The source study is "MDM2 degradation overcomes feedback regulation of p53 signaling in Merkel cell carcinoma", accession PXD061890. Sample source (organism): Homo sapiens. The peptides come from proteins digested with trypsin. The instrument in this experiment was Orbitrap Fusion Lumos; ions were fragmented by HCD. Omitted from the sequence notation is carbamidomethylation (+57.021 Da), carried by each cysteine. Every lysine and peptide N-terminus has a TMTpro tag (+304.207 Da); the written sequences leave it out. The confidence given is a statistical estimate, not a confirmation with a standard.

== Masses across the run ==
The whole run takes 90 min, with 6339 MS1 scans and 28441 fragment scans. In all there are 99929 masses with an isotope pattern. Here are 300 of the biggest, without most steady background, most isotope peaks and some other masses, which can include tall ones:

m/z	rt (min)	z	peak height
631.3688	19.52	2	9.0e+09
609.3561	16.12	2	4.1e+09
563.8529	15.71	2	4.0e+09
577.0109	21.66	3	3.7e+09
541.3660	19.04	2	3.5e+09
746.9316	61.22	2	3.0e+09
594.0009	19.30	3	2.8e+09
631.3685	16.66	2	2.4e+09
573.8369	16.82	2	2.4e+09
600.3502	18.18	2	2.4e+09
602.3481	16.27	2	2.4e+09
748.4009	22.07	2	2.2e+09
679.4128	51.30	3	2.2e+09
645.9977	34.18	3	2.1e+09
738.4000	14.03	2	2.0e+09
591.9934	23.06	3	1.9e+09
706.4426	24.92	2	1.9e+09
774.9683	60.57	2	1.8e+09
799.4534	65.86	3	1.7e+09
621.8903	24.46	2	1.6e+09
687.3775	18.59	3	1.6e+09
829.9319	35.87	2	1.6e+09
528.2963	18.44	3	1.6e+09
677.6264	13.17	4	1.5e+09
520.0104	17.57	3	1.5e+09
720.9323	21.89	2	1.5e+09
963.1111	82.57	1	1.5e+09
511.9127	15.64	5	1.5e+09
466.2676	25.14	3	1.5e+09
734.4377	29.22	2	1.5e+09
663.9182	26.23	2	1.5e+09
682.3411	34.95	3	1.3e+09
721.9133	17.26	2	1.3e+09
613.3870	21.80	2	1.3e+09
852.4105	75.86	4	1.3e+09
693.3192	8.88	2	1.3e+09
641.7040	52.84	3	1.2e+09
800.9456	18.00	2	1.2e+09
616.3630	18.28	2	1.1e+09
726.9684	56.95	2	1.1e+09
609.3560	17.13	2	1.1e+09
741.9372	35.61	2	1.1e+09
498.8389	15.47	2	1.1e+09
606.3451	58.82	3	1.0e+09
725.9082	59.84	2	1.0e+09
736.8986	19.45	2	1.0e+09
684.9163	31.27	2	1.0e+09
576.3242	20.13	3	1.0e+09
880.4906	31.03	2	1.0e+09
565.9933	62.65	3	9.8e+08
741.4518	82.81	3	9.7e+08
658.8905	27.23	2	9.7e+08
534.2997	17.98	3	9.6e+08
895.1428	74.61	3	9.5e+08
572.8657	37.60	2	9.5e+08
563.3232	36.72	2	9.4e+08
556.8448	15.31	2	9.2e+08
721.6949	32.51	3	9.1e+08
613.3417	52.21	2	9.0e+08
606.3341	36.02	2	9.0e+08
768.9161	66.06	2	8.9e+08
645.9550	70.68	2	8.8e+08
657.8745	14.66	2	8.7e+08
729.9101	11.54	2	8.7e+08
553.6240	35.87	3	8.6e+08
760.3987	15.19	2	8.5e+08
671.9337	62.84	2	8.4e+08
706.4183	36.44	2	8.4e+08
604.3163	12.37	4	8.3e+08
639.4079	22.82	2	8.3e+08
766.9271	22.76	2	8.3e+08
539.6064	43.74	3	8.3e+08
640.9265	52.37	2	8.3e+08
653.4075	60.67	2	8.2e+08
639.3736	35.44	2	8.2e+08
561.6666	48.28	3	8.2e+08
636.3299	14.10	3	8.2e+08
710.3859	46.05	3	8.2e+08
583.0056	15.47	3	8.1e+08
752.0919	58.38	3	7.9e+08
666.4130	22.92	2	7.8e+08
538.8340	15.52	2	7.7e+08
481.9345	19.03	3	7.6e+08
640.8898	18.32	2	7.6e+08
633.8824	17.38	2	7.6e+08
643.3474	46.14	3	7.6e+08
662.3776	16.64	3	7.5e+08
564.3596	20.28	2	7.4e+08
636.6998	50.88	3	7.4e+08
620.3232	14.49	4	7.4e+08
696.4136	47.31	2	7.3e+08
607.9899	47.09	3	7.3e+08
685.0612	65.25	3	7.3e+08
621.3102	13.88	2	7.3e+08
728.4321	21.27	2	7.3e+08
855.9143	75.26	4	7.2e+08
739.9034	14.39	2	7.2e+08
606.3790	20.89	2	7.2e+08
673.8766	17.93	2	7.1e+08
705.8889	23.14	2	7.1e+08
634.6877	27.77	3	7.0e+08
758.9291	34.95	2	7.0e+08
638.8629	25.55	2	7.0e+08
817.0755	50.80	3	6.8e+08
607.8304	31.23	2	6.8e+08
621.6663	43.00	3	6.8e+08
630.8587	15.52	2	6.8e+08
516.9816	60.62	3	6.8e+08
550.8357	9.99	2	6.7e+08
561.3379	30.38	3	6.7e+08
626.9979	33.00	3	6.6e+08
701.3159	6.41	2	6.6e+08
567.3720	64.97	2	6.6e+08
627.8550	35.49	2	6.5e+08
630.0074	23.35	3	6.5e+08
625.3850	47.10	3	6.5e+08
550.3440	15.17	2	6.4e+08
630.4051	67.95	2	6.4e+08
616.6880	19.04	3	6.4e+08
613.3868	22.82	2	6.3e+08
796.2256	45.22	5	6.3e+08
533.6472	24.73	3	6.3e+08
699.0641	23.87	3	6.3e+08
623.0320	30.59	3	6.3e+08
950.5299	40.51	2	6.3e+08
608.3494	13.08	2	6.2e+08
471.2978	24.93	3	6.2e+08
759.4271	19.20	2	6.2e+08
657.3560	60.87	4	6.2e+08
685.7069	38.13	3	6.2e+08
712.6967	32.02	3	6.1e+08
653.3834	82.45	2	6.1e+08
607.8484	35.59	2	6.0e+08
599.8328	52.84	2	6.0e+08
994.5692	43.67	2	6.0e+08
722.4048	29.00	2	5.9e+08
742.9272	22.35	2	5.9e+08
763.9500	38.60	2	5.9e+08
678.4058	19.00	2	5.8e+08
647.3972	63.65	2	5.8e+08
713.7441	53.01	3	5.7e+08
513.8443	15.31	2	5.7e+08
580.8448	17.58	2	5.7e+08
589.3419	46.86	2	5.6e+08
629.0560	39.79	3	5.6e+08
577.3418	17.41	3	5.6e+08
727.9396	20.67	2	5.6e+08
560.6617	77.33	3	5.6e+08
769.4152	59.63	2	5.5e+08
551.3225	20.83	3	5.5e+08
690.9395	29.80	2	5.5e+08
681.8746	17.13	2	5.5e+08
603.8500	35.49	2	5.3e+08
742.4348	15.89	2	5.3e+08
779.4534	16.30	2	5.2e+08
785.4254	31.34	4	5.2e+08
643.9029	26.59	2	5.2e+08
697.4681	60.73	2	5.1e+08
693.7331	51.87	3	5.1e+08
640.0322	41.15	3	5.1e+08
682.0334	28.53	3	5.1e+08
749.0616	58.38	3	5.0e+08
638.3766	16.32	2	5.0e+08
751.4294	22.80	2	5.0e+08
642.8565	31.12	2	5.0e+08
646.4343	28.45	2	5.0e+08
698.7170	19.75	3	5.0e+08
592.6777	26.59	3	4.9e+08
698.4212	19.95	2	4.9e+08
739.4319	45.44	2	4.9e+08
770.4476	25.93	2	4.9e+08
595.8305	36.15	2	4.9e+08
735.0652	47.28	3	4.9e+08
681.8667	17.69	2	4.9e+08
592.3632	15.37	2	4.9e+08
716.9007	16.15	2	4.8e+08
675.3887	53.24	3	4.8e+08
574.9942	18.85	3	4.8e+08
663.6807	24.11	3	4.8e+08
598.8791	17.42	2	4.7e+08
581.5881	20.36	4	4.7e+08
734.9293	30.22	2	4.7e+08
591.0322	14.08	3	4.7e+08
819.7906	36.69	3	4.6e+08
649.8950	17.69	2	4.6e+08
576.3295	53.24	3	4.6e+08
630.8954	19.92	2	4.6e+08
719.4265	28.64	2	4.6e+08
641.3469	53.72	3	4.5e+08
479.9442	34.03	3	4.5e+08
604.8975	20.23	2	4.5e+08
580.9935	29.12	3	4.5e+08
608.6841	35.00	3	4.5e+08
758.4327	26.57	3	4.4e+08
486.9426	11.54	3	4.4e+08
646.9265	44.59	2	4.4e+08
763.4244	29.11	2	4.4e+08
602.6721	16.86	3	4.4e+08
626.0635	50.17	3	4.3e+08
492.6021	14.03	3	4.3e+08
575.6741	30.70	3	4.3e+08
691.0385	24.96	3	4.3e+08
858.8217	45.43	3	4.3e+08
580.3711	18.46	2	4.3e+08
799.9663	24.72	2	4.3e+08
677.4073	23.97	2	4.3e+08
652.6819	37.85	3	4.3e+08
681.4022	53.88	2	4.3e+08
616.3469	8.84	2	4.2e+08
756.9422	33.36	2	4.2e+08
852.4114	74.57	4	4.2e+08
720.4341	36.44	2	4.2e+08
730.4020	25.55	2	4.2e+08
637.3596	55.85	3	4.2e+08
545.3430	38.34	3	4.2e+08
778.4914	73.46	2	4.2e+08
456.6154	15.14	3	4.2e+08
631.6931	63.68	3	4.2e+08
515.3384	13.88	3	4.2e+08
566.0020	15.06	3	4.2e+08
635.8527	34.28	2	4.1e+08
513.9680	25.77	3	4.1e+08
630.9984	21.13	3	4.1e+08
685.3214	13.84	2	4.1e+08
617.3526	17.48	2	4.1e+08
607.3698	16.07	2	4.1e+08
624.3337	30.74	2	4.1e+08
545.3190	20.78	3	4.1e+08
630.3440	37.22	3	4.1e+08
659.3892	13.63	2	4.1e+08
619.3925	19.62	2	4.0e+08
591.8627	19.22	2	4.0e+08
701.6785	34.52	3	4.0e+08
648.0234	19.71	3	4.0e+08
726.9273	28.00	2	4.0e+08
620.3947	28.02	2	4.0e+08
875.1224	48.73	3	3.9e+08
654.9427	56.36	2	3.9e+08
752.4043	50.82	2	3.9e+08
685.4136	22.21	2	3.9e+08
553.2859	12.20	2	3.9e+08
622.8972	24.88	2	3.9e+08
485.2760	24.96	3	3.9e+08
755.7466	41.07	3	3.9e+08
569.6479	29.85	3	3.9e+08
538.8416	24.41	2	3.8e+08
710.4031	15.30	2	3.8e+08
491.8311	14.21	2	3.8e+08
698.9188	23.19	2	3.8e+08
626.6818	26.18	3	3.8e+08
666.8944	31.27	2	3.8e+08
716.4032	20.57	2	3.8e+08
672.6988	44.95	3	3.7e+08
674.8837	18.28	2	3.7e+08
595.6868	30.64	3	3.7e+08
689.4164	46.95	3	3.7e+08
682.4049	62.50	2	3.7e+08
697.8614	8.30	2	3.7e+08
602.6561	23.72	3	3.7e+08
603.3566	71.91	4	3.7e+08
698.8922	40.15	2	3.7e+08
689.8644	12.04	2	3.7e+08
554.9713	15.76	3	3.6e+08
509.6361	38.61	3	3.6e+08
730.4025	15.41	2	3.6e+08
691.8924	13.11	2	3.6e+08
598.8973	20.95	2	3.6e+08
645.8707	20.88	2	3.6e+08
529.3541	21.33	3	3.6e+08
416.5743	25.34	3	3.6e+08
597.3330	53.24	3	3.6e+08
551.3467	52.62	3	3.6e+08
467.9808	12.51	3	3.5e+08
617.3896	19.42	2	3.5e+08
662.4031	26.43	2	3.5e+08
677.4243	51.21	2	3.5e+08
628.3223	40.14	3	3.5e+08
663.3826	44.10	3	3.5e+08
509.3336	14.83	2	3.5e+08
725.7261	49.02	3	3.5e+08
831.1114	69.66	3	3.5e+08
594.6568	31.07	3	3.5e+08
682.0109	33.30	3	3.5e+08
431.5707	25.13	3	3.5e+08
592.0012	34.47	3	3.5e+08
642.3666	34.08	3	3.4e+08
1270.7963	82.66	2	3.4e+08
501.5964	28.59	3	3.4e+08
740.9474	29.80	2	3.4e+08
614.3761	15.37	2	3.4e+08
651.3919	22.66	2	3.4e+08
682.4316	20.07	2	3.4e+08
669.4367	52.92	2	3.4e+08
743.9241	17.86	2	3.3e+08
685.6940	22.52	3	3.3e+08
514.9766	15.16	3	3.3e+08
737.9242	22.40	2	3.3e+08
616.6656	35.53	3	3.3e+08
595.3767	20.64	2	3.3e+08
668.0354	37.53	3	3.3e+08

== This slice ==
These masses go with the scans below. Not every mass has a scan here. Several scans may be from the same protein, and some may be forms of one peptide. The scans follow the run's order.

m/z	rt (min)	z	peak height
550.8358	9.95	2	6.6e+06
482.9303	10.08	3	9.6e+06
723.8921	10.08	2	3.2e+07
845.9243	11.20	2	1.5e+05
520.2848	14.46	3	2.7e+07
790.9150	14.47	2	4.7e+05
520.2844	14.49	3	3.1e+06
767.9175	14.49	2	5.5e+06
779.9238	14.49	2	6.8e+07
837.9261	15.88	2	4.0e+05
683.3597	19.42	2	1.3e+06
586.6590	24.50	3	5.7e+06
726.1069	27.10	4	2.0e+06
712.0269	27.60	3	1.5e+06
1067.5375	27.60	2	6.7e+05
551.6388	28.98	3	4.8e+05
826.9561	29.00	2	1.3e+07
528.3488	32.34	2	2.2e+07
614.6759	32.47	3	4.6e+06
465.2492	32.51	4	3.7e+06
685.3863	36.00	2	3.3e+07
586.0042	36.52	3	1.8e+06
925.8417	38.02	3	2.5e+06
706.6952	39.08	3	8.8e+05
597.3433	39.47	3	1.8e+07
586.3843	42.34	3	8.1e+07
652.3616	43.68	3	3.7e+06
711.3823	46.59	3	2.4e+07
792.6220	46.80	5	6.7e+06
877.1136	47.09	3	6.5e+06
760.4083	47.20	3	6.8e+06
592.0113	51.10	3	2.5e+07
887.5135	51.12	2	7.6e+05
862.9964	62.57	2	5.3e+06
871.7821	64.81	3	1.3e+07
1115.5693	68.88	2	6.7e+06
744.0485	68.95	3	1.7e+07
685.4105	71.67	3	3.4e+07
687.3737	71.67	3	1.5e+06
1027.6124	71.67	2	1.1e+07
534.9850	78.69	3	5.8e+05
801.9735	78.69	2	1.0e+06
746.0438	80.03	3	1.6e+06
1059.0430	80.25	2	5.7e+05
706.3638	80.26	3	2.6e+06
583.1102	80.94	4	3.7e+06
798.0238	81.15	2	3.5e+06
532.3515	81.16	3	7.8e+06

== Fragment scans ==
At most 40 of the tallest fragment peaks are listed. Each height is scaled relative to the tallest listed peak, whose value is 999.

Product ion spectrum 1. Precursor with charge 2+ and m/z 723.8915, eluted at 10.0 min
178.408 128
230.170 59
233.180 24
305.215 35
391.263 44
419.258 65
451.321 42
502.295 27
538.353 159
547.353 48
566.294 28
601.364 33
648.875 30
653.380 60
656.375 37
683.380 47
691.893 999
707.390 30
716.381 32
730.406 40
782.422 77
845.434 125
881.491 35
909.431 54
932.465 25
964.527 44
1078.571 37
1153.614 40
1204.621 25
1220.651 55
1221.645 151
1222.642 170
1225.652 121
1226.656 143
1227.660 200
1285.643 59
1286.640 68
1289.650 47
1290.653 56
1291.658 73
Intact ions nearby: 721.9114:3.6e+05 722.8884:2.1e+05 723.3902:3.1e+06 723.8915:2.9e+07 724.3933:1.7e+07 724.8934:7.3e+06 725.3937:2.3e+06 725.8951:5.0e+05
Best candidate: NM(ox)VEDSK
Certainty: 0.99
From: Structural maintenance of chromosomes protein 2 (SMC2, O95347)
Peak annotations: y1 451.321, y2 538.353, y3 653.380, y4 782.422, y5 881.491, b1 419.258, b2 566.294, b5 909.431, y6-CH4SO 964.527, b2-CH4SO 502.295, b3-CH4SO 601.364, b4-CH4SO 730.406, b5-CH4SO 845.434, b6-CH4SO 932.465, a1 391.263, prec-CH4SO++ 691.893, tag ion 305.215

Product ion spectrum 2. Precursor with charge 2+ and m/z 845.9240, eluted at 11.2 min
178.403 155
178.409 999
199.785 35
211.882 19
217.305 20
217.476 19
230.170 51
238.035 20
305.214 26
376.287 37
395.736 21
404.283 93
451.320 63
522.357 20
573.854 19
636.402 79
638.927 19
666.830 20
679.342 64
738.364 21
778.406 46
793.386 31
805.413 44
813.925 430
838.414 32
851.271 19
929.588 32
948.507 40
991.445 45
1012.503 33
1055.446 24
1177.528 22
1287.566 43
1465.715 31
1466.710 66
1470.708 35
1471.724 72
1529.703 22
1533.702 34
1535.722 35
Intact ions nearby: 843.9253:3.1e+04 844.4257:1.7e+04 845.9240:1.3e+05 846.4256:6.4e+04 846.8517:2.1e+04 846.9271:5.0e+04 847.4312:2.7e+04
Best candidate: VCDNM(ox)DNAK
Certainty: 0.99
From: Structural maintenance of chromosomes protein 2 (SMC2, O95347)
Peak annotations: y1 451.320, y2 522.357, y3 636.402, y6 1012.503, y8 1287.566, b1 404.283, b3 679.342, b4 793.386, b6 1055.446, y6-CH4SO 948.507, b6-CH4SO 991.445, a1 376.287, prec-CH4SO++ 813.925, tag ion 305.214

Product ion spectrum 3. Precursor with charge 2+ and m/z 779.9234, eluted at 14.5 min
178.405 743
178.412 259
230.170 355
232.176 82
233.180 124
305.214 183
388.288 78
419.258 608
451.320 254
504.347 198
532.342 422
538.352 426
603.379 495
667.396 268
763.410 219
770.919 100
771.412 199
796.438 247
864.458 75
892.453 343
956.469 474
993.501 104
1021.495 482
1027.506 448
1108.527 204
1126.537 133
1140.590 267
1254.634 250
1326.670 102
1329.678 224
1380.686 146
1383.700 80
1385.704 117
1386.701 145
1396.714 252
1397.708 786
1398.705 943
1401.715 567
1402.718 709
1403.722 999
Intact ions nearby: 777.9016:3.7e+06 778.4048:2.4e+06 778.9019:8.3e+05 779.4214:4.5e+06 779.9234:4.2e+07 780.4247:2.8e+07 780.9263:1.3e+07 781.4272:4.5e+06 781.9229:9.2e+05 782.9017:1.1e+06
Best candidate: NLACEESK
Certainty: 0.99
From: Structural maintenance of chromosomes protein 2 (SMC2, O95347)
Peak annotations: y1 451.320, y2 538.352, y3 667.396, y4 796.438, y5 956.469, y6 1027.506, y7 1140.590, b1 419.258, b2 532.342, b3 603.379, b4 763.410, b5 892.453, b6 1021.495, b7 1108.527, a2 504.347, a5 864.458, a6 993.501, prec-H2O++ 770.919, prec-NH3++ 771.412, tag ion 305.214

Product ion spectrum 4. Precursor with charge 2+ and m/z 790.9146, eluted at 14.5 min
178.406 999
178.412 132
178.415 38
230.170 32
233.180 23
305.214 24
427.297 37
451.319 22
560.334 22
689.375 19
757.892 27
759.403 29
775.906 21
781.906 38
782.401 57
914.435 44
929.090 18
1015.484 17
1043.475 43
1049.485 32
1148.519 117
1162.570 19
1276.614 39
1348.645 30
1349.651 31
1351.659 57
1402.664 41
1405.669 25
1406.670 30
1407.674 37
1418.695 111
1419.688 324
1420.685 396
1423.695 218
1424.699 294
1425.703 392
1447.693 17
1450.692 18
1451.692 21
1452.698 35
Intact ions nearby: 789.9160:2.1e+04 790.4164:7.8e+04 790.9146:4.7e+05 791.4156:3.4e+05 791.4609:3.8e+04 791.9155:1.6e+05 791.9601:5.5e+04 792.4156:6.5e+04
Best candidate: NLACEESK with a sodium ion in place of a proton (+21.982 Da); the site is not settled
Certainty: 0.40
From: Structural maintenance of chromosomes protein 2 (SMC2, O95347), if the peptide is right
Peak annotations: y1 451.319, y6 1049.485, y7 1162.570, b5 914.435, b6 1043.475, a6 1015.484, prec-H2O++ 781.906, prec-NH3++ 782.401, tag ion 305.214

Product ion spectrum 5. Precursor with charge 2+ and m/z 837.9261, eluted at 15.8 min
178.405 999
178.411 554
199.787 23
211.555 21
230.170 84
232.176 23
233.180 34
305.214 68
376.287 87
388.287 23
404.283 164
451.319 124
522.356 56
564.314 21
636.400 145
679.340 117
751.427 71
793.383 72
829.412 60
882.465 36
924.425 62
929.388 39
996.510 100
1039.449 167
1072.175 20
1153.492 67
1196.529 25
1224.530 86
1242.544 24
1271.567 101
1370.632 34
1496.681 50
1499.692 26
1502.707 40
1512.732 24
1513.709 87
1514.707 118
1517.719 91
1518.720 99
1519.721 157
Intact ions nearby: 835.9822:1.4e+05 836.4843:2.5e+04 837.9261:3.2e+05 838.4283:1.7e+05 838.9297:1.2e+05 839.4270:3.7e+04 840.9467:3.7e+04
Compared with scan 2, this peptide measures about 16.00 Da lighter. Shared peaks include scan 2's b1, b3, b4, y1, y2 and y3. Moved by the same mass: scan 2's b6 to 1039.449, y6 to 996.510, y8 to 1271.567.
Best candidate: VCDNMDNAK
Certainty: 0.99
From: Structural maintenance of chromosomes protein 2 (SMC2, O95347)
Peak annotations: y1 451.319, y2 522.356, y3 636.400, y4 751.427, y5 882.465, y6 996.510, y8 1271.567, b1 404.283, b2 564.314, b3 679.340, b4 793.383, b5 924.425, b6 1039.449, b7 1153.492, b8 1224.530, a1 376.287, a8 1196.529, prec-NH3++ 829.412, tag ion 305.214

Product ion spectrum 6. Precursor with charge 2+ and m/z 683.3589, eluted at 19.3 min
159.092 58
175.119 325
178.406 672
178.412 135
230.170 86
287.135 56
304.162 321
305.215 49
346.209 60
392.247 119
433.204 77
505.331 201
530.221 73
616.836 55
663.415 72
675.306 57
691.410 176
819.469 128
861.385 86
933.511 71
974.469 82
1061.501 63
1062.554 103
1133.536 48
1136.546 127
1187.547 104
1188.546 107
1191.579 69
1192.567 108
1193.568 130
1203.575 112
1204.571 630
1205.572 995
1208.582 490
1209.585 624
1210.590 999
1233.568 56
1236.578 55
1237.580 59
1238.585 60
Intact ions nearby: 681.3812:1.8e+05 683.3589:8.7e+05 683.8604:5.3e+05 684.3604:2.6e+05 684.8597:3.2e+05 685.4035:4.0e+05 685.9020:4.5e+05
Best candidate: SLWQNEER
Certainty: 0.99
From: Chromodomain-helicase-DNA-binding protein 4 (CHD4, Q14839)
Peak annotations: y1 175.119, y2 304.162, y3 433.204, y5 675.306, y6 861.385, y7 974.469, b1 392.247, b2 505.331, b3 691.410, b4 819.469, b5 933.511, b6 1062.554, y2-NH3 287.135, y4-NH3 530.221, a3 663.415, immonium W 159.092, tag ion 305.215

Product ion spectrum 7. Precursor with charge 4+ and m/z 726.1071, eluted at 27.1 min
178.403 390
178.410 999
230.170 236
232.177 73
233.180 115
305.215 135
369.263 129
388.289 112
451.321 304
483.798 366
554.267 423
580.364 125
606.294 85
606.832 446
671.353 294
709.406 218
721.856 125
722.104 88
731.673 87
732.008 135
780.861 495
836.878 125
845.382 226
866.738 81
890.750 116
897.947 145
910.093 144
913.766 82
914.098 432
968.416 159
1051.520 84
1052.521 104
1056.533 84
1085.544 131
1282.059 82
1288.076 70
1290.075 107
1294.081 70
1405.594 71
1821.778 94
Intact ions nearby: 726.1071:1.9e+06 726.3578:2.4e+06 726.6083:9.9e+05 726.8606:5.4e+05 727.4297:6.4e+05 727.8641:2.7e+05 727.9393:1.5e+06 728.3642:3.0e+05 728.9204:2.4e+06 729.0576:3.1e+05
Best candidate: KNDMDEPPSGDFGGDEEK plus a sodium ion in place of a proton (+21.982 Da), site not determined
Certainty: 0.40
From: Chromodomain-helicase-DNA-binding protein 4 (CHD4, Q14839), if the peptide is right
Peak annotations: y1 451.321, y2 580.364, y3 709.406, y7++ 554.267, y12++ 780.861, y13++ 845.382, y15++ 968.416, b1++ 369.263, b3++ 483.798, b5++ 606.832, b6++ 671.353, b11++ 897.947, prec-NH3++++ 721.856, tag ion 305.215, prec-NH3++++ isotope 722.104

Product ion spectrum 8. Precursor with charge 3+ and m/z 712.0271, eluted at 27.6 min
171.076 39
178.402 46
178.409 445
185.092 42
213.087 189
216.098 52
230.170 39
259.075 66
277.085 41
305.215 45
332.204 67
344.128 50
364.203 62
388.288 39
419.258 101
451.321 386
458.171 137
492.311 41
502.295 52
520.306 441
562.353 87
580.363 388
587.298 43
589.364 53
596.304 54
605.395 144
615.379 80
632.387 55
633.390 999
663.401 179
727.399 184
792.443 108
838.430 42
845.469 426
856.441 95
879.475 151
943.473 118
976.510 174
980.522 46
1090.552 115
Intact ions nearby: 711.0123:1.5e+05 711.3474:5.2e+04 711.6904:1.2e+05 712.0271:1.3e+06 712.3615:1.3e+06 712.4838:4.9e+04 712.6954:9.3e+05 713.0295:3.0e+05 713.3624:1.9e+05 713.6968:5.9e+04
Best candidate: NTLPDMNTSEM(ox)EK
Certainty: 0.99
From: TBC1 domain family member 4 (TBC1D4, O60343)
Peak annotations: y1 451.321, y2 580.363, y3 727.399, y3++ 364.203, y4 856.441, y5 943.473, b1 419.258, b2 520.306, b3 633.390, b5 845.469, b6 976.510, b7 1090.552, y2-H2O 562.353, y3-CH4SO 663.401, y3-CH4SO++ 332.204, y4-CH4SO 792.443, y4-H2O 838.430, y5-CH4SO 879.475, y6-CH4SO 980.522, b2-H2O 502.295, b3-H2O 615.379, a2 492.311, a3 605.395, PD-CO internal 185.092, PD internal 213.087, NT internal 216.098, EM(ox)-H2O internal 259.075, EM(ox) internal 277.085, PDM internal 344.128, PDMN internal 458.171, tag ion 305.215

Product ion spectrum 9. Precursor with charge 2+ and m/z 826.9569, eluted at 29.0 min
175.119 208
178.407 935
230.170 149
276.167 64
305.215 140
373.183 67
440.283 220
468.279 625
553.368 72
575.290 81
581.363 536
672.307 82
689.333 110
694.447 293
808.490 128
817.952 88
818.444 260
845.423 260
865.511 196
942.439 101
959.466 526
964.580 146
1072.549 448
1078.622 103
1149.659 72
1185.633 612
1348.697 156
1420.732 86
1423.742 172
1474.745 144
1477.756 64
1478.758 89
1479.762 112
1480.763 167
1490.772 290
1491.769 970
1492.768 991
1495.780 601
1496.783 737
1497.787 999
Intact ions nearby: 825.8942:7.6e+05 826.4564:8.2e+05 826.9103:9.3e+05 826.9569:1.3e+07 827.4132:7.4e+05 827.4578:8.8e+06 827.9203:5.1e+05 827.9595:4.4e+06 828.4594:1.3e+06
Best candidate: YLINGVNANNTR
Certainty: 0.99
From: Structural maintenance of chromosomes protein 2 (SMC2, O95347)
Peak annotations: y1 175.119, y2 276.167, y5 575.290, y6 689.333, y8 845.423, y9 959.466, y10 1072.549, y11 1185.633, b1 468.279, b2 581.363, b3 694.447, b4 808.490, b5 865.511, b6 964.580, b7 1078.622, b8 1149.659, y3-NH3 373.183, y6-NH3 672.307, y9-NH3 942.439, a1 440.283, a2 553.368, prec-H2O++ 817.952, prec-NH3++ 818.444, tag ion 305.215

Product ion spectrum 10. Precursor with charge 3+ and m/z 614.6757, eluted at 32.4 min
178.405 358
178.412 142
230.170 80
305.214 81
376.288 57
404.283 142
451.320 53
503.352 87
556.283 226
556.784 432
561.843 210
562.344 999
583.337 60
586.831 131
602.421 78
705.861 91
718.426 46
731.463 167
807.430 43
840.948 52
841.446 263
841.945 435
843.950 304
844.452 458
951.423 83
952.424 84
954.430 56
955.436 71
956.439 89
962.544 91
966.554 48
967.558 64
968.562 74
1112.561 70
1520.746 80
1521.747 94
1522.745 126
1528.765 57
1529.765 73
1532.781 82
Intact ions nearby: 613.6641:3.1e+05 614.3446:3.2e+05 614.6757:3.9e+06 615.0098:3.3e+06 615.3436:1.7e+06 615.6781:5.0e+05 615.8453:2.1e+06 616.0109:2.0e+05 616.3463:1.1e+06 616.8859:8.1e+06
Best candidate: VVVEPPEGEEK, carrying a sodium ion in place of a proton (+21.982 Da) at an undetermined site
Certainty: 0.90
From: Chromodomain-helicase-DNA-binding protein 4 (CHD4, Q14839)
Peak annotations: y1 451.320, y7++ 556.283, b1 404.283, b2 503.352, b3 602.421, b4 731.463, a1 376.288, tag ion 305.214

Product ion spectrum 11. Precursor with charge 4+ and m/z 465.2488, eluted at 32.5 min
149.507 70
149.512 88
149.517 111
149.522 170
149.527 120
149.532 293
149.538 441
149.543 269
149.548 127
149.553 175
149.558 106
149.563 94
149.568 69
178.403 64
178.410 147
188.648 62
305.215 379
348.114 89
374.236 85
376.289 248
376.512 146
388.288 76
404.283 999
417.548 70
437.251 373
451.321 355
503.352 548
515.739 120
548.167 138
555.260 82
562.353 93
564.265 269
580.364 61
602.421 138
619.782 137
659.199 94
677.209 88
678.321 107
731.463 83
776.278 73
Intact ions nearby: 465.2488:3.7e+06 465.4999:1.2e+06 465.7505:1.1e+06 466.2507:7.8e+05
Compared with scan 10, the neutral mass is about 15.96 Da heavier. The peaks in common include that scan's b1, b2, b3, b4 and y1. Moved by the same mass, divided by the ion's charge: that scan's y7++ to 564.265.
Best candidate: VVVEPPEGEEK + a calcium ion in place of two protons (+37.947 Da) (site open)
Certainty: 0.90
From: Chromodomain-helicase-DNA-binding protein 4 (CHD4, Q14839)
Peak annotations: y1 451.321, y2 580.364, y6++ 515.739, y7++ 564.265, y9++ 678.321, b1 404.283, b2 503.352, b3 602.421, b4 731.463, y2-H2O 562.353, y7-H2O++ 555.260, y8-H2O++ 619.782, a1 376.289, PPE(ca)GE internal 548.167, PPE(ca)GEE internal 677.209, tag ion 305.215

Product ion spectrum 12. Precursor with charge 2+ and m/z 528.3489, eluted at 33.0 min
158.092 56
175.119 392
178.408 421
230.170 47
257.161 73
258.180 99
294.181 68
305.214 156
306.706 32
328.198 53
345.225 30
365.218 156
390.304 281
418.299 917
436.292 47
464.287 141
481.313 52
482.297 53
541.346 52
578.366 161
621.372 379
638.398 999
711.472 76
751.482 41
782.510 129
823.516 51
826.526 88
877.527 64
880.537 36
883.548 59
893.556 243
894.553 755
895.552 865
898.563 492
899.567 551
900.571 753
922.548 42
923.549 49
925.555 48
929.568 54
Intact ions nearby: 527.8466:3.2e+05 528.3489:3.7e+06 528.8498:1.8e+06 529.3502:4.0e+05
Best candidate: IPPVAVR
Certainty: 0.70
Next best: LPPVAVR [0.30]
From: Chromodomain-helicase-DNA-binding protein 4 (CHD4, Q14839) (or a close relative)
Peak annotations, taking the likeliest candidate: y1 175.119, y3 345.225, y5 541.346, y6 638.398, b1 418.299, b4 711.472, b5 782.510, y1-NH3 158.092, y2-NH3 257.161, y3-NH3 328.198, y6-NH3 621.372, a1 390.304, PPV internal 294.181, PPVA internal 365.218, PPVAV internal 464.287, tag ion 305.214

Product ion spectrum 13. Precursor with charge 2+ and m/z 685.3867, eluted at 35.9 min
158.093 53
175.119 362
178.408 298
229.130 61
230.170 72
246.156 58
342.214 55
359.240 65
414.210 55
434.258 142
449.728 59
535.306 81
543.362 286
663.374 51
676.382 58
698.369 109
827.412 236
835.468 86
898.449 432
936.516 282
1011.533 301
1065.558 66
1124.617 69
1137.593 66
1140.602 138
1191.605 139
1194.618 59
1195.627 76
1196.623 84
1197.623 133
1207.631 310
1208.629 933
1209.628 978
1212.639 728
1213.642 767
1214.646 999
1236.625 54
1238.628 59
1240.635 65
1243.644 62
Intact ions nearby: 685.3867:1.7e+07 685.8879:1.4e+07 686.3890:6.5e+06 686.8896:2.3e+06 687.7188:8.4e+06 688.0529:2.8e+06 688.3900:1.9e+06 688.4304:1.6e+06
Best candidate: ETYEALLAR
Certainty: 0.99
From: Structural maintenance of chromosomes protein 2 (SMC2, O95347)
Peak annotations: y1 175.119, y2 246.156, y3 359.240, y5 543.362, y7 835.468, y8 936.516, b1 434.258, b2 535.306, b3 698.369, b4 827.412, b5 898.449, b6 1011.533, b7 1124.617, y1-NH3 158.093, y2-NH3 229.130, y3-NH3 342.214, prec-H2O++ 676.382

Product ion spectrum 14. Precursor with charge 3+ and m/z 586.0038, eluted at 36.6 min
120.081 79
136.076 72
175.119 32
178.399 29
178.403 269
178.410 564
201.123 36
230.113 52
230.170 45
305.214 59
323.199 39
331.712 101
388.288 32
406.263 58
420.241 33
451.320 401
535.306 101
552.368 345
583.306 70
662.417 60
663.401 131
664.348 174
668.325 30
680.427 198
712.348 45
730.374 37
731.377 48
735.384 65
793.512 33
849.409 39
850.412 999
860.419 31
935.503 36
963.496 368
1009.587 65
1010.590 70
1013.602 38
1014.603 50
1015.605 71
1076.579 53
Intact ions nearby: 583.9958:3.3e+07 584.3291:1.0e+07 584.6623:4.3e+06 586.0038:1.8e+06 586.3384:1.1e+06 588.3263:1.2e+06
Best candidate: TEEADLLQTK
Certainty: 0.99
From: Structural maintenance of chromosomes protein 2 (SMC2, O95347)
Peak annotations: y1 451.320, y2 552.368, y3 680.427, y4 793.512, b1 406.263, b2 535.306, b3 664.348, b4 735.384, b5 850.412, b6 963.496, b7 1076.579, y3-H2O 662.417, y3-NH3 663.401, y3-H2O++ 331.712, a6 935.503, QT internal 230.113, tag ion 305.214

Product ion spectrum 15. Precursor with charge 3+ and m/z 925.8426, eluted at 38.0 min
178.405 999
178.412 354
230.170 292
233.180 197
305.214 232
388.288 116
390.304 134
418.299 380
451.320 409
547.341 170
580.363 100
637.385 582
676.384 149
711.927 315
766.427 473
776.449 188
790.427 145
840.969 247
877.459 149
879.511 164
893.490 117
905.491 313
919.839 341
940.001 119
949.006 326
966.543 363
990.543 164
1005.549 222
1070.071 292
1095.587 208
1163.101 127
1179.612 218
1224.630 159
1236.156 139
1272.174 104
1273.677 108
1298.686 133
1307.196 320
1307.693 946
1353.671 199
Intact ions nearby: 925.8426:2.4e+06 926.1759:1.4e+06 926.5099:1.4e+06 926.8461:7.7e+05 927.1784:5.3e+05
Best candidate: IEENSLKEEESIEGEK
Certainty: 0.99
From: Chromodomain-helicase-DNA-binding protein 4 (CHD4, Q14839)
Peak annotations: y1 451.320, y2 580.363, y3 637.385, y4 766.427, y5 879.511, y6 966.543, y7 1095.587, y8 1224.630, y9 1353.671, y10++ 893.490, y15++ 1179.612, b1 418.299, b2 547.341, b3 676.384, b4 790.427, b5 877.459, b6 990.543, b7++ 711.927, b8++ 776.449, b9++ 840.969, b10++ 905.491, b11++ 949.006, b12++ 1005.549, b13++ 1070.071, b15++ 1163.101, b11-H2O++ 940.001, a1 390.304, prec-H2O+++ 919.839, tag ion 305.214

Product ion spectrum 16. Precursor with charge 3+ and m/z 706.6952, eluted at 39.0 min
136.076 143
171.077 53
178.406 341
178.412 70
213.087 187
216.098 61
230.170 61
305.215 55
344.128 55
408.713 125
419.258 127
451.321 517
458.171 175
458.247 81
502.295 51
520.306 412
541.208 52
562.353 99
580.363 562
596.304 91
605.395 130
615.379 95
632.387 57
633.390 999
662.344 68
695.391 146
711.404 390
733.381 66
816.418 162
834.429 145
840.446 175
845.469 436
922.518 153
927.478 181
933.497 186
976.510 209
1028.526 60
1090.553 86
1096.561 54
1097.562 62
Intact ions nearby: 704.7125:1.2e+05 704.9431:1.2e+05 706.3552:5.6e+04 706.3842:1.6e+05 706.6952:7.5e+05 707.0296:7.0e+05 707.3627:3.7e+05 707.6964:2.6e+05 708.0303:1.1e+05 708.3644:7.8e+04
Compared with scan 8, this peptide measures about 16.00 Da lighter. Shared peaks include that scan's b1, b2, b3, b5, b6, b7, y1 and y2. Moved by the same mass: that scan's y3 to 711.404, y4 to 840.446, y5 to 927.478.
Best candidate: NTLPDMNTSEMEK
Certainty: 0.99
From: TBC1 domain family member 4 (TBC1D4, O60343)
Peak annotations: y1 451.321, y2 580.363, y3 711.404, y4 840.446, y5 927.478, y6 1028.526, b1 419.258, b2 520.306, b3 633.390, b5 845.469, b6 976.510, b7 1090.553, y2-H2O 562.353, b2-H2O 502.295, b3-H2O 615.379, a3 605.395, PD internal 213.087, NT internal 216.098, PDM internal 344.128, PDMN internal 458.171, tag ion 305.215

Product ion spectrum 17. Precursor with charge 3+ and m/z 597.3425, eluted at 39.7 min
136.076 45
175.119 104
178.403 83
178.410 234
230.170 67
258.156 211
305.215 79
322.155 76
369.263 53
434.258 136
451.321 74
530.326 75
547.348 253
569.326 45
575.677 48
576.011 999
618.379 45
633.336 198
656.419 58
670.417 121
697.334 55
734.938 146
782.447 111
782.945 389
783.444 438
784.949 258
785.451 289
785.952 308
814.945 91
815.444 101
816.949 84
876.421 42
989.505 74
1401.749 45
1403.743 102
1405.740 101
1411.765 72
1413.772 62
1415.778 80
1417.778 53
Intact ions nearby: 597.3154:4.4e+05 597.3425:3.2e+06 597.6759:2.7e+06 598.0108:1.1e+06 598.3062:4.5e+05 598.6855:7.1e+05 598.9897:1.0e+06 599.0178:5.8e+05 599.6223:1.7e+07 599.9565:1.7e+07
Best candidate: KLQDVFEM(ox)R
Certainty: 0.90
From: Bromodomain-containing protein 4 (BRD4, O60885) (or a close relative)
Peak annotations: y1 175.119, y2 322.155, y5 697.334, b1++ 369.263, b4++ 547.348, b6++ 670.417, b7++ 734.938, y2-CH4SO 258.156, y5-CH4SO 633.336, y7-CH4SO 876.421, y8-CH4SO 989.505, prec-CH4SO+++ 576.011, tag ion 305.215

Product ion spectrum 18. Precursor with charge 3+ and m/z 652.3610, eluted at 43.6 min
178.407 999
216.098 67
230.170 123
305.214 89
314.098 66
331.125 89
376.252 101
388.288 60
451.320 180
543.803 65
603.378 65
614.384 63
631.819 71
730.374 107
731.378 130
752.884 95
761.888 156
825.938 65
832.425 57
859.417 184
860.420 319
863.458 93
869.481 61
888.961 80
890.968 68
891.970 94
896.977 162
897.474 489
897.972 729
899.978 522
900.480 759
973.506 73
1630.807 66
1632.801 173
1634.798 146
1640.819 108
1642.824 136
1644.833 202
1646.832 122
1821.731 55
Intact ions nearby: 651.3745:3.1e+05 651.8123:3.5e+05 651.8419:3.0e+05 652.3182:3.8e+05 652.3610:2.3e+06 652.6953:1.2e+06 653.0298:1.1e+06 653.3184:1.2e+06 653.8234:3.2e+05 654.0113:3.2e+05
Best candidate: ALNHEIEELEK with a sodium ion in place of a proton (+21.982 Da) (unlocalised)
Certainty: 0.40
From: Structural maintenance of chromosomes protein 2 (SMC2, O95347), if the peptide is right
Peak annotations: y1 451.320, y5 973.506, y6++ 543.803, b1 376.252, b3 603.378, b5 869.481, b8++ 631.819, b10++ 752.884, tag ion 305.214

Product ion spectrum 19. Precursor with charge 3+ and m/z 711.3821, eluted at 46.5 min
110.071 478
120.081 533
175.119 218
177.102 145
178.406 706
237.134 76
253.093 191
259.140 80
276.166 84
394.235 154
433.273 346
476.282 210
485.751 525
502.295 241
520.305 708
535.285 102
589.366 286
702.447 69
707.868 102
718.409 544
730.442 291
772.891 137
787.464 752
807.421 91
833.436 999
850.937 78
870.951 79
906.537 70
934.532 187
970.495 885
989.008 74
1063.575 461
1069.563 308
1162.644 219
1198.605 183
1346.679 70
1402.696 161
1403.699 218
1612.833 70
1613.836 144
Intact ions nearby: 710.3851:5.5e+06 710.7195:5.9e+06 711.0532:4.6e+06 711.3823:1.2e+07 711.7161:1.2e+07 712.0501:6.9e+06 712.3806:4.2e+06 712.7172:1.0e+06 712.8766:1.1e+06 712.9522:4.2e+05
Best candidate: QSPLGFEVHDEITVTR
Certainty: 0.99
From: Structural maintenance of chromosomes protein 2 (SMC2, O95347)
Peak annotations: y1 175.119, y2 276.166, y4 476.282, y5 589.366, y6 718.409, y7 833.436, y8 970.495, y8++ 485.751, y9 1069.563, y9++ 535.285, y10 1198.605, y12 1402.696, y14 1612.833, b1 433.273, b2 520.305, b4 730.442, b5 787.464, b6 934.532, b7 1063.575, b8 1162.644, b10++ 707.868, y2-NH3 259.140, b2-H2O 502.295, a4 702.447, a6 906.537, VH internal 237.134, HD internal 253.093, immonium H 110.071, immonium F 120.081, y12 isotope 1403.699

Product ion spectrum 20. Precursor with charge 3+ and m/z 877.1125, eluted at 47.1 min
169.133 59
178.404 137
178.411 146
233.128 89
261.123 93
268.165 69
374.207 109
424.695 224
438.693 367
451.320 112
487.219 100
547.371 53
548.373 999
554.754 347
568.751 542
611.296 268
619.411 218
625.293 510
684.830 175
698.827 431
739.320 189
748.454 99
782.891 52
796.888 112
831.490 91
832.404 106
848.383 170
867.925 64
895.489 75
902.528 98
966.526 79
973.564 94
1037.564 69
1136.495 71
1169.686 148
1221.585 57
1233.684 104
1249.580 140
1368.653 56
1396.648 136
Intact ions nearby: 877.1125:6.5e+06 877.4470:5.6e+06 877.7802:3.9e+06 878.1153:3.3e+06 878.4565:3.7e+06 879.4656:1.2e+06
Best candidate: CCNHPYLFPVAAM(ox)EAPK
Certainty: 0.99
From: Chromodomain-helicase-DNA-binding protein 4 (CHD4, Q14839)
Peak annotations: y1 451.320, y2 548.373, y3 619.411, y4 748.454, y5 895.489, y6 966.526, y7 1037.564, y9 1233.684, b3 739.320, b4++ 438.693, b5++ 487.219, b6 1136.495, b6++ 568.751, b7 1249.580, b7++ 625.293, b8 1396.648, b8++ 698.827, b10++ 796.888, b11++ 832.404, b12++ 867.925, y5-CH4SO 831.490, y6-CH4SO 902.528, y7-CH4SO 973.564, y9-CH4SO 1169.686, a7 1221.585, a8 1368.653, PY-CO internal 233.128, PY internal 261.123, PVA internal 268.165, PYL internal 374.207

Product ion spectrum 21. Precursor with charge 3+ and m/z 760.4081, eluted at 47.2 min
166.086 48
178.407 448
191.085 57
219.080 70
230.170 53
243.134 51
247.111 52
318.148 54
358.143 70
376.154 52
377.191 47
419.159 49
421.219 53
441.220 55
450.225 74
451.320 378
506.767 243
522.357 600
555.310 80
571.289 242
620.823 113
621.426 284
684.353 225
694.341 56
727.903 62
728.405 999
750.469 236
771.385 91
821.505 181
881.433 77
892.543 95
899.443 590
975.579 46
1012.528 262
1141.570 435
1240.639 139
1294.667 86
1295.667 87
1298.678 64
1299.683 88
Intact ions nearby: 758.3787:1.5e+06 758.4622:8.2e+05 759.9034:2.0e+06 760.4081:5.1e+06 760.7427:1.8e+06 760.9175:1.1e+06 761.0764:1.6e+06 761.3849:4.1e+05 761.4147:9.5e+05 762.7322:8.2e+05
Best candidate: SYESQIEVM(ox)AAEVAK
Certainty: 0.99
From: Structural maintenance of chromosomes protein 2 (SMC2, O95347)
Peak annotations: y1 451.320, y2 522.357, y3 621.426, y4 750.469, y5 821.505, y6 892.543, b2 555.310, b3 684.353, b4 771.385, b5 899.443, b6 1012.528, b7 1141.570, b8 1240.639, y7-CH4SO 975.579, b5-H2O 881.433, M(ox)A-CO internal 191.085, M(ox)A internal 219.080, IE internal 243.134, VM(ox) internal 247.111, VM(ox)A internal 318.148, EVM(ox)-H2O internal 358.143, EVM(ox) internal 376.154, M(ox)AAE internal 419.159

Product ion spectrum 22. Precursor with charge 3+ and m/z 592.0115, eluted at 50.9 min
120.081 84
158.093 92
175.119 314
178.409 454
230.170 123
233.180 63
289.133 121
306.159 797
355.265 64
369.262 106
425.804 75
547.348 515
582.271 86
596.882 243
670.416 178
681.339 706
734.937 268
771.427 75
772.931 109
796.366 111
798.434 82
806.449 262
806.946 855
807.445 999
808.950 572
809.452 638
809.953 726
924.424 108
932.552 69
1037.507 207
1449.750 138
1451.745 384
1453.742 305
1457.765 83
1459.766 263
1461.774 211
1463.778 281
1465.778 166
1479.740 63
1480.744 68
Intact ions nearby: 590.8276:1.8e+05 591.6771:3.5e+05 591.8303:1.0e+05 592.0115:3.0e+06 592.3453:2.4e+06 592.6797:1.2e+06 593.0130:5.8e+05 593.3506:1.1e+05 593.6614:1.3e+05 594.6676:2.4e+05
Relative to scan 17, this peptide measures about 15.99 Da lighter. Recurring here: that scan's b1++, b4++, b6++, b7++ and y1. Shifted by that mass: that scan's y2 to 306.159, y5 to 681.339.
Best candidate: KLQDVFEMR
Certainty: 0.99
From: Bromodomain-containing protein 4 (BRD4, O60885) (or a close relative)
Peak annotations: y1 175.119, y2 306.159, y4 582.271, y5 681.339, y6 796.366, y7 924.424, y8 1037.507, b1++ 369.262, b2++ 425.804, b4++ 547.348, b5++ 596.882, b6++ 670.416, b7++ 734.937, y1-NH3 158.093, y2-NH3 289.133, immonium F 120.081

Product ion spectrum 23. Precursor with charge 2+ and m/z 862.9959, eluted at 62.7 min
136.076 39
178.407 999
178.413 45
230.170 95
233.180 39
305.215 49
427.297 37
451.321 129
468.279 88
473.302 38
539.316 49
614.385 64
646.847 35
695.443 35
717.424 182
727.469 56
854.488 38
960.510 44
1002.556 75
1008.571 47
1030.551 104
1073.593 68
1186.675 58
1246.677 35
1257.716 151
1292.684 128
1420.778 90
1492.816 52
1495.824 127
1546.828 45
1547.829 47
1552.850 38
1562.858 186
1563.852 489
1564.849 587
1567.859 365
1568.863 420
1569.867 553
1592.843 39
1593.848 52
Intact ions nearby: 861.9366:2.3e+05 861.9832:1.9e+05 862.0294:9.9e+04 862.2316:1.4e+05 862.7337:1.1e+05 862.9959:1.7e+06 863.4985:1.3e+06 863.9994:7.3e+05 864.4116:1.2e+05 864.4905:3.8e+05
Best candidate: YAILNEPFK and a sodium ion in place of a proton (+21.982 Da), position not fixed by the fragments
Certainty: 0.40
From: Chromodomain-helicase-DNA-binding protein 4 (CHD4, Q14839), if the peptide is right
Peak annotations: y1 451.321, y3 695.443, y5 960.510, y6 1073.593, y7 1186.675, y8 1257.716, b1 468.279, b2 539.316, b6 1030.551, a6 1002.556, prec-NH3++ 854.488, immonium Y 136.076, tag ion 305.215

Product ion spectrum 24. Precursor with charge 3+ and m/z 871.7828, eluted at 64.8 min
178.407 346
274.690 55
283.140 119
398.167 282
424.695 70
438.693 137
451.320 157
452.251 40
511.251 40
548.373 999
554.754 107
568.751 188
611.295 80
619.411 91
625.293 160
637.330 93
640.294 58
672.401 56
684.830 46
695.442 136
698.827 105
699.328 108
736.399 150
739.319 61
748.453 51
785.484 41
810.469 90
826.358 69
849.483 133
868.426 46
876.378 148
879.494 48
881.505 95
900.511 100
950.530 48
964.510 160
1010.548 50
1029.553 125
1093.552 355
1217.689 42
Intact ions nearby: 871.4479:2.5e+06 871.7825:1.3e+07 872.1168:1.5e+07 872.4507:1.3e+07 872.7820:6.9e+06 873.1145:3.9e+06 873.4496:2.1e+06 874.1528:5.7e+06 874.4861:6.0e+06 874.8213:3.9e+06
Against scan 20, the neutral mass is about 15.99 Da lighter. The peaks in common include scan 20's b4++, b6++, b7++, b8++, y1, y2, y3 and y4. Shifted by that mass: that scan's y5 to 879.494, y6 to 950.530, y9 to 1217.689.
Best candidate: CCNHPYLFPVAAMEAPK
Certainty: 0.99
From: Chromodomain-helicase-DNA-binding protein 4 (CHD4, Q14839)
Peak annotations: y1 451.320, y2 548.373, y2++ 274.690, y3 619.411, y4 748.453, y5 879.494, y6 950.530, y9 1217.689, b3 739.319, b4 876.378, b4++ 438.693, b6++ 568.751, b7++ 625.293, b8++ 698.827, b8++ isotope 699.328

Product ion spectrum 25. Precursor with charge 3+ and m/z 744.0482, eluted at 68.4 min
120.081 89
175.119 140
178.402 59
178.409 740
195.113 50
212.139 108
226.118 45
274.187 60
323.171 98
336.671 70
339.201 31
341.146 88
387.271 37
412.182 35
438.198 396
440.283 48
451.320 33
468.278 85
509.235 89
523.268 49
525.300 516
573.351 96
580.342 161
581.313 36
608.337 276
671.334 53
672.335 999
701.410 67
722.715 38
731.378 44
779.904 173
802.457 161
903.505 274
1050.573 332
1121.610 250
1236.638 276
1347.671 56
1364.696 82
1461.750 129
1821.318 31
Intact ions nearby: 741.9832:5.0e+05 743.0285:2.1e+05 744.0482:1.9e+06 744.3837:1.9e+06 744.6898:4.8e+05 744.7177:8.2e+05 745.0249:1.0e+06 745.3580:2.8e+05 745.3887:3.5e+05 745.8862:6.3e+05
Best candidate: YGM(ox)PPQDAFTTQWLVR
Certainty: 0.99
From: Chromodomain-helicase-DNA-binding protein 4 (CHD4, Q14839)
Peak annotations: y1 175.119, y2 274.187, y3 387.271, y4 573.351, y5 701.410, y6 802.457, y7 903.505, y8 1050.573, y9 1121.610, y10 1236.638, y11 1364.696, y12 1461.750, y12++ 731.378, y13++ 779.904, b1 468.278, b2 525.300, b3 672.335, y11-NH3 1347.671, b3-CH4SO 608.337, a1 440.283, prec-CH4SO+++ 722.715, PP internal 195.113, PQ internal 226.118, PPQ internal 323.171, PQD internal 341.146, PQDA internal 412.182, PPQD internal 438.198, PPQDA internal 509.235, immonium F 120.081

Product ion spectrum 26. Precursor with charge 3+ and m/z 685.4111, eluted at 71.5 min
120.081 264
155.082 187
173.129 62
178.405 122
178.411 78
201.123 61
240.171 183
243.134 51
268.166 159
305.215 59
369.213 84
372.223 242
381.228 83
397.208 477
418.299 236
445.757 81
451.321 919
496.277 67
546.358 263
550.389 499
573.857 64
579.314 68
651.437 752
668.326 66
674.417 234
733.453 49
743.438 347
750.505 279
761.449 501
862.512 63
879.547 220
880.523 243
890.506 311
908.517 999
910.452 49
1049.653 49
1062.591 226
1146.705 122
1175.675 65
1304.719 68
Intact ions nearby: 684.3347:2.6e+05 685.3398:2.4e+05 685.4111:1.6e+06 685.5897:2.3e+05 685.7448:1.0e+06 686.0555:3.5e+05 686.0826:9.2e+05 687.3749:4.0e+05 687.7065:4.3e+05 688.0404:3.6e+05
Best candidate: LQQSFPGIEVTVK
Certainty: 0.99
From: Ribonuclease H2 subunit A (RNASEH2A, O75792)
Peak annotations: y1 451.321, y2 550.389, y3 651.437, y4 750.505, y5 879.547, y7 1049.653, y8 1146.705, y8++ 573.857, b1 418.299, b2 546.358, b3 674.417, b4 761.449, b5 908.517, b7 1062.591, b8 1175.675, b9 1304.719, b4-H2O 743.438, b5-H2O 890.506, a4 733.453, a5 880.523, PG internal 155.082, VT-CO internal 173.129, VT internal 201.123, IE internal 243.134, PGI internal 268.166, PGIE internal 397.208, PGIEV internal 496.277, immonium F 120.081, tag ion 305.215

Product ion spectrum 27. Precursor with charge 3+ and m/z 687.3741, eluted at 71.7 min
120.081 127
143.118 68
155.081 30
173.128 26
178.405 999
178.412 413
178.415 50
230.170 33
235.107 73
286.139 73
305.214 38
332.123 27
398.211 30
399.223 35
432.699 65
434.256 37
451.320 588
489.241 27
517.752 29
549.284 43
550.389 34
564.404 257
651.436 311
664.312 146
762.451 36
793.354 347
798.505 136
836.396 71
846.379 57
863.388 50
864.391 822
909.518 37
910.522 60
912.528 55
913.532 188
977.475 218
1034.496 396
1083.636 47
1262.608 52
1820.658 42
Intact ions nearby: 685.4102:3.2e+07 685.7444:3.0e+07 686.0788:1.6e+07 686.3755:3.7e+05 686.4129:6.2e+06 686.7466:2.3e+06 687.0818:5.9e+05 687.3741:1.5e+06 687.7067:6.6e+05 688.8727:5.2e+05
Best candidate: EDDEAIGIDFSLK
Certainty: 0.99
From: Zinc finger protein 462 (ZNF462, Q96JM2)
Peak annotations: y1 451.320, y2 564.404, y3 651.436, y4 798.505, y5 913.532, y7 1083.636, b1 434.256, b2 549.284, b3 664.312, b4 793.354, b5 864.391, b6 977.475, b7 1034.496, b9 1262.608, b5-H2O 846.379, a5 836.396, FS internal 235.107, GID internal 286.139, IGID internal 399.223, immonium F 120.081, tag ion 305.214

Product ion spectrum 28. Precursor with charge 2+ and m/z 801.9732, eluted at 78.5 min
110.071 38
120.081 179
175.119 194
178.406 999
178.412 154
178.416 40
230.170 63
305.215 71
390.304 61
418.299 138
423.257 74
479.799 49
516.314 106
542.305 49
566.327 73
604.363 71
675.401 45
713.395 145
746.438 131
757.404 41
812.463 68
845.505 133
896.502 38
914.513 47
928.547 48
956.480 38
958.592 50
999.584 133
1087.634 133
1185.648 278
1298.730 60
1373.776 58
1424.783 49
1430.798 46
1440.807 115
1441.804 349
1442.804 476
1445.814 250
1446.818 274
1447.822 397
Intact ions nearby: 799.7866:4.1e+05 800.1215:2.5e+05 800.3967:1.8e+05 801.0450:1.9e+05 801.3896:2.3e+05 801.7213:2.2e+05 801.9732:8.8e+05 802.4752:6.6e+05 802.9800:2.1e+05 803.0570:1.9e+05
Best candidate: LGEAAVLEIVER
Certainty: 0.99
From: Acid sphingomyelinase-like phosphodiesterase 3b (SMPDL3B, Q92485)
Peak annotations: y1 175.119, y4 516.314, y8 928.547, y9 999.584, y11 1185.648, b1 418.299, b3 604.363, b4 675.401, b5 746.438, b6 845.505, b7 958.592, b8 1087.634, a1 390.304, tag ion 305.215

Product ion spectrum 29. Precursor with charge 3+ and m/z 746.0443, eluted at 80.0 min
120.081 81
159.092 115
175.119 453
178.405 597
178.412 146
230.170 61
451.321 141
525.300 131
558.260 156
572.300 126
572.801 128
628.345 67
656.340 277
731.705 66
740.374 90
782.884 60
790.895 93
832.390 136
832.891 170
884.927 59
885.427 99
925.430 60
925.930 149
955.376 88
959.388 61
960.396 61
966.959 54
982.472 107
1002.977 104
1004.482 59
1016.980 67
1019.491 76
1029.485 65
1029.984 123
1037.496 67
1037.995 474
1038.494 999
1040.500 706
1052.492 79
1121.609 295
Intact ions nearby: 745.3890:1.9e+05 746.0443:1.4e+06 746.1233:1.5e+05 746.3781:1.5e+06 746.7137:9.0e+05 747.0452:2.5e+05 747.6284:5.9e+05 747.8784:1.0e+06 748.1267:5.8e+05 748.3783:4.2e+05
Best candidate: YGMPPQDAFTTQWLVR with a sodium ion in place of a proton (+21.982 Da); the site is not settled
Certainty: 0.40
From: Chromodomain-helicase-DNA-binding protein 4 (CHD4, Q14839), if the peptide is right
Peak annotations: y1 175.119, y9 1121.609, y13++ 790.895, y15++ 884.927, b2 525.300, b3 656.340, a3 628.345, prec-NH3+++ 740.374, immonium F 120.081, immonium W 159.092, y15++ isotope 885.427

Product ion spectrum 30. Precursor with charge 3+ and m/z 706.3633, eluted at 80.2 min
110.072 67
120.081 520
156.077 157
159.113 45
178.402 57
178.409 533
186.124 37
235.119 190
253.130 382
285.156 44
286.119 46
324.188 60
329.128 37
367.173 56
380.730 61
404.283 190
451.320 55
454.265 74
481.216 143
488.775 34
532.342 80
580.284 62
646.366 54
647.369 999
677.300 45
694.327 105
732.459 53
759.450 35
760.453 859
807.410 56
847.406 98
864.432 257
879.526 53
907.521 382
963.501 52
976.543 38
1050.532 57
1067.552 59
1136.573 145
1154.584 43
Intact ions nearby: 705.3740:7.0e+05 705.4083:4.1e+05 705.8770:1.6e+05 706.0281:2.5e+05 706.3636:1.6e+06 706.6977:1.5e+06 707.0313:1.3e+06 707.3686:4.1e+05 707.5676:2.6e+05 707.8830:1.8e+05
Best candidate: VQDLFCSVGLNVNNPH
Certainty: 0.99
From: Structural maintenance of chromosomes protein 2 (SMC2, O95347)
Peak annotations: y1 156.077, y2 253.130, y3 367.173, y4 481.216, y5 580.284, y6 694.327, y7 807.410, y8 864.432, y9 963.501, y10 1050.532, b1 404.283, b2 532.342, b3 647.369, b4 760.453, b5 907.521, b6 1067.552, b7 1154.584, y2-H2O 235.119, y6-NH3 677.300, y8-NH3 847.406, b7-H2O 1136.573, a4 732.459, a5 879.526, GLN internal 285.156, immonium H 110.072, immonium F 120.081

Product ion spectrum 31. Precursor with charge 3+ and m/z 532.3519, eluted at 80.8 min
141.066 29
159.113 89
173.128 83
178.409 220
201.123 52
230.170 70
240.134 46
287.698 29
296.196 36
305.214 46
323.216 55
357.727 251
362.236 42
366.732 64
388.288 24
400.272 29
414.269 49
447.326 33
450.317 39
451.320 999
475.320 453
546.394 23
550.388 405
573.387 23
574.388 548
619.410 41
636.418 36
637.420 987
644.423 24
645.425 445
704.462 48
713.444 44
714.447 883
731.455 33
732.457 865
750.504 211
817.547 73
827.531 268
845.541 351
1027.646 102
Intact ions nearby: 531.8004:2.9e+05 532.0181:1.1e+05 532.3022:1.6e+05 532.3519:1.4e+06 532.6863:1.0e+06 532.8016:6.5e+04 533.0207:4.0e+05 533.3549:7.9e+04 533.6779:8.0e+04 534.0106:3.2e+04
Best candidate: GLVASLISVK
Certainty: 0.99
From: Structural maintenance of chromosomes protein 2 (SMC2, O95347)
Peak annotations: y1 451.320, y2 550.388, y3 637.420, y4 750.504, b1 362.236, b2 475.320, b3 574.388, b4 645.425, b5 732.457, b6 845.541, y3-H2O 619.410, b5-H2O 714.447, b6-H2O 827.531, b8-H2O 1027.646, a2 447.326, a3 546.394, a5 704.462, a6 817.547, SL-CO internal 173.128, SL internal 201.123, tag ion 305.214

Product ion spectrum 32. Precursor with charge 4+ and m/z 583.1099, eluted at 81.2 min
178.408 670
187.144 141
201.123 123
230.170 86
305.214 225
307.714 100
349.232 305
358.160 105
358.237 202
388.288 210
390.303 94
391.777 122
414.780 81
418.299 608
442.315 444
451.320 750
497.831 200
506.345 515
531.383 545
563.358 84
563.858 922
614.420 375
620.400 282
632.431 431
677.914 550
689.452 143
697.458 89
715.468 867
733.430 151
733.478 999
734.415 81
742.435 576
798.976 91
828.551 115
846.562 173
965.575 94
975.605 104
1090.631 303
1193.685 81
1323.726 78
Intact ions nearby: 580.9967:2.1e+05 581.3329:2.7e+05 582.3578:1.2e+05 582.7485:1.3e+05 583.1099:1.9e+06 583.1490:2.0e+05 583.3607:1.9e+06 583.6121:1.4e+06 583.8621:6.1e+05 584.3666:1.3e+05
Best candidate: ILTTIEDLDQKK
Certainty: 0.99
From: Structural maintenance of chromosomes protein 2 (SMC2, O95347)
Peak annotations: y1 451.320, y2++ 442.315, y3++ 506.345, y4++ 563.858, y5++ 620.400, y6++ 677.914, y7++ 742.435, y8++ 798.976, b1 418.299, b2 531.383, b3 632.431, b4 733.478, b5 846.562, b6 975.605, b7 1090.631, y3-NH3++ 497.831, y7-H2O++ 733.430, b3-H2O 614.420, b4-H2O 715.468, b5-H2O 828.551, a1 390.303, IED internal 358.160, tag ion 305.214

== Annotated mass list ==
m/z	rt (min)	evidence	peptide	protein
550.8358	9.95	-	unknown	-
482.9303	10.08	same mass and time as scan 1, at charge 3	NM(ox)VEDSK	SMC2
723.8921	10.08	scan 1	NM(ox)VEDSK	SMC2
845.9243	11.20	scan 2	VCDNM(ox)DNAK	SMC2
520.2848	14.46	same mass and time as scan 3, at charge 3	NLACEESK	SMC2
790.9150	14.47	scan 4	NLACEESK + a sodium ion in place of a proton (+21.982 Da) (site open) (only a guess)	SMC2, if the peptide is right
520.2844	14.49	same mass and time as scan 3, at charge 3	NLACEESK	SMC2
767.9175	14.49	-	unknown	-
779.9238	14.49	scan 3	NLACEESK	SMC2
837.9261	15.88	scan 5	VCDNMDNAK	SMC2
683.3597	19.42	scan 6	SLWQNEER	CHD4
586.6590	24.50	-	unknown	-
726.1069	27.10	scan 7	KNDMDEPPSGDFGGDEEK + a sodium ion in place of a proton (+21.982 Da) (site open) (only a guess)	CHD4, if the peptide is right
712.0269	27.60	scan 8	NTLPDMNTSEM(ox)EK	TBC1D4
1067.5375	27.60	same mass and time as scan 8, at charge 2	NTLPDMNTSEM(ox)EK	TBC1D4
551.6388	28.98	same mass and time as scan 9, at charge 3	YLINGVNANNTR	SMC2
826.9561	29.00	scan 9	YLINGVNANNTR	SMC2
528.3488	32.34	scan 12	IPPVAVR (I or L uncertain)	CHD4 (or a close relative)
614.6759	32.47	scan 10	VVVEPPEGEEK, carrying a sodium ion in place of a proton (+21.982 Da) at an undetermined site	CHD4
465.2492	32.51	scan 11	VVVEPPEGEEK + a calcium ion in place of two protons (+37.947 Da) (site open)	CHD4
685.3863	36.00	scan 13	ETYEALLAR	SMC2
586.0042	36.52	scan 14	TEEADLLQTK	SMC2
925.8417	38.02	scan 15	IEENSLKEEESIEGEK	CHD4
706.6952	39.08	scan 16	NTLPDMNTSEMEK	TBC1D4
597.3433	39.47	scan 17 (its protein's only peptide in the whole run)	KLQDVFEM(ox)R	BRD4 (or a close relative) (rests on one peptide)
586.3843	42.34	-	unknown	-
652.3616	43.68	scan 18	ALNHEIEELEK with a sodium ion in place of a proton (+21.982 Da) (unlocalised) (only a guess)	SMC2, if the peptide is right
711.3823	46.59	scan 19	QSPLGFEVHDEITVTR	SMC2
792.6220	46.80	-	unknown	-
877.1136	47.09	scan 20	CCNHPYLFPVAAM(ox)EAPK	CHD4
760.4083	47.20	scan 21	SYESQIEVM(ox)AAEVAK	SMC2
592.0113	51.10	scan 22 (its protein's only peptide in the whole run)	KLQDVFEMR	BRD4 (or a close relative) (rests on one peptide)
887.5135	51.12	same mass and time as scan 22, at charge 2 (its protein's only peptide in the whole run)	KLQDVFEMR	BRD4 (or a close relative) (rests on one peptide)
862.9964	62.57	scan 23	YAILNEPFK, carrying a sodium ion in place of a proton (+21.982 Da) at an undetermined site (only a guess)	CHD4, if the peptide is right
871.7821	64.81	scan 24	CCNHPYLFPVAAMEAPK	CHD4
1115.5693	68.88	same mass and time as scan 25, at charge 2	YGM(ox)PPQDAFTTQWLVR	CHD4
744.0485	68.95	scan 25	YGM(ox)PPQDAFTTQWLVR	CHD4
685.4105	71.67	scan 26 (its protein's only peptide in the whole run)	LQQSFPGIEVTVK	RNASEH2A (rests on one peptide)
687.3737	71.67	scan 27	EDDEAIGIDFSLK	ZNF462
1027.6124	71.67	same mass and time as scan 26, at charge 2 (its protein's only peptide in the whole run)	LQQSFPGIEVTVK	RNASEH2A (rests on one peptide)
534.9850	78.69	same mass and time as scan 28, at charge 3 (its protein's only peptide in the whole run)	LGEAAVLEIVER	SMPDL3B (rests on one peptide)
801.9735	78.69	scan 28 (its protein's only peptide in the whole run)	LGEAAVLEIVER	SMPDL3B (rests on one peptide)
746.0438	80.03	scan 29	YGMPPQDAFTTQWLVR plus a sodium ion in place of a proton (+21.982 Da), site not determined (only a guess)	CHD4, if the peptide is right
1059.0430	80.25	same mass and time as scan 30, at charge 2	VQDLFCSVGLNVNNPH	SMC2
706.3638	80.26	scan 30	VQDLFCSVGLNVNNPH	SMC2
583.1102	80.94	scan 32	ILTTIEDLDQKK	SMC2
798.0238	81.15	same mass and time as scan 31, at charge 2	GLVASLISVK	SMC2
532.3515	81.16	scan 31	GLVASLISVK	SMC2

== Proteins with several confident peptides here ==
- Scans 1, 2, 3, 5, 9, 13, 14, 19, 21, 30, 31 and 32: 11 peptides of Structural maintenance of chromosomes protein 2 (SMC2, O95347). These scans cover residues 90-105, 115-142, 323-330, 337-343, 494-502, 524-533, 629-637, 723-732, 849-863 and 1015-1026 of its 1197 residues. Scans 4 and 18 may belong here too.
- Scans 6, 10, 11, 12, 15, 20, 24 and 25: 6 peptides of Chromodomain-helicase-DNA-binding protein 4 (CHD4, Q14839). These scans cover residues 1018-1034, 1431-1446, 1566-1581, 1607-1617, 1710-1717 and 1878-1884 of its 1912 residues. 1 of the peptides could also come from a close relative. Scans 7, 23 and 29 may belong here too.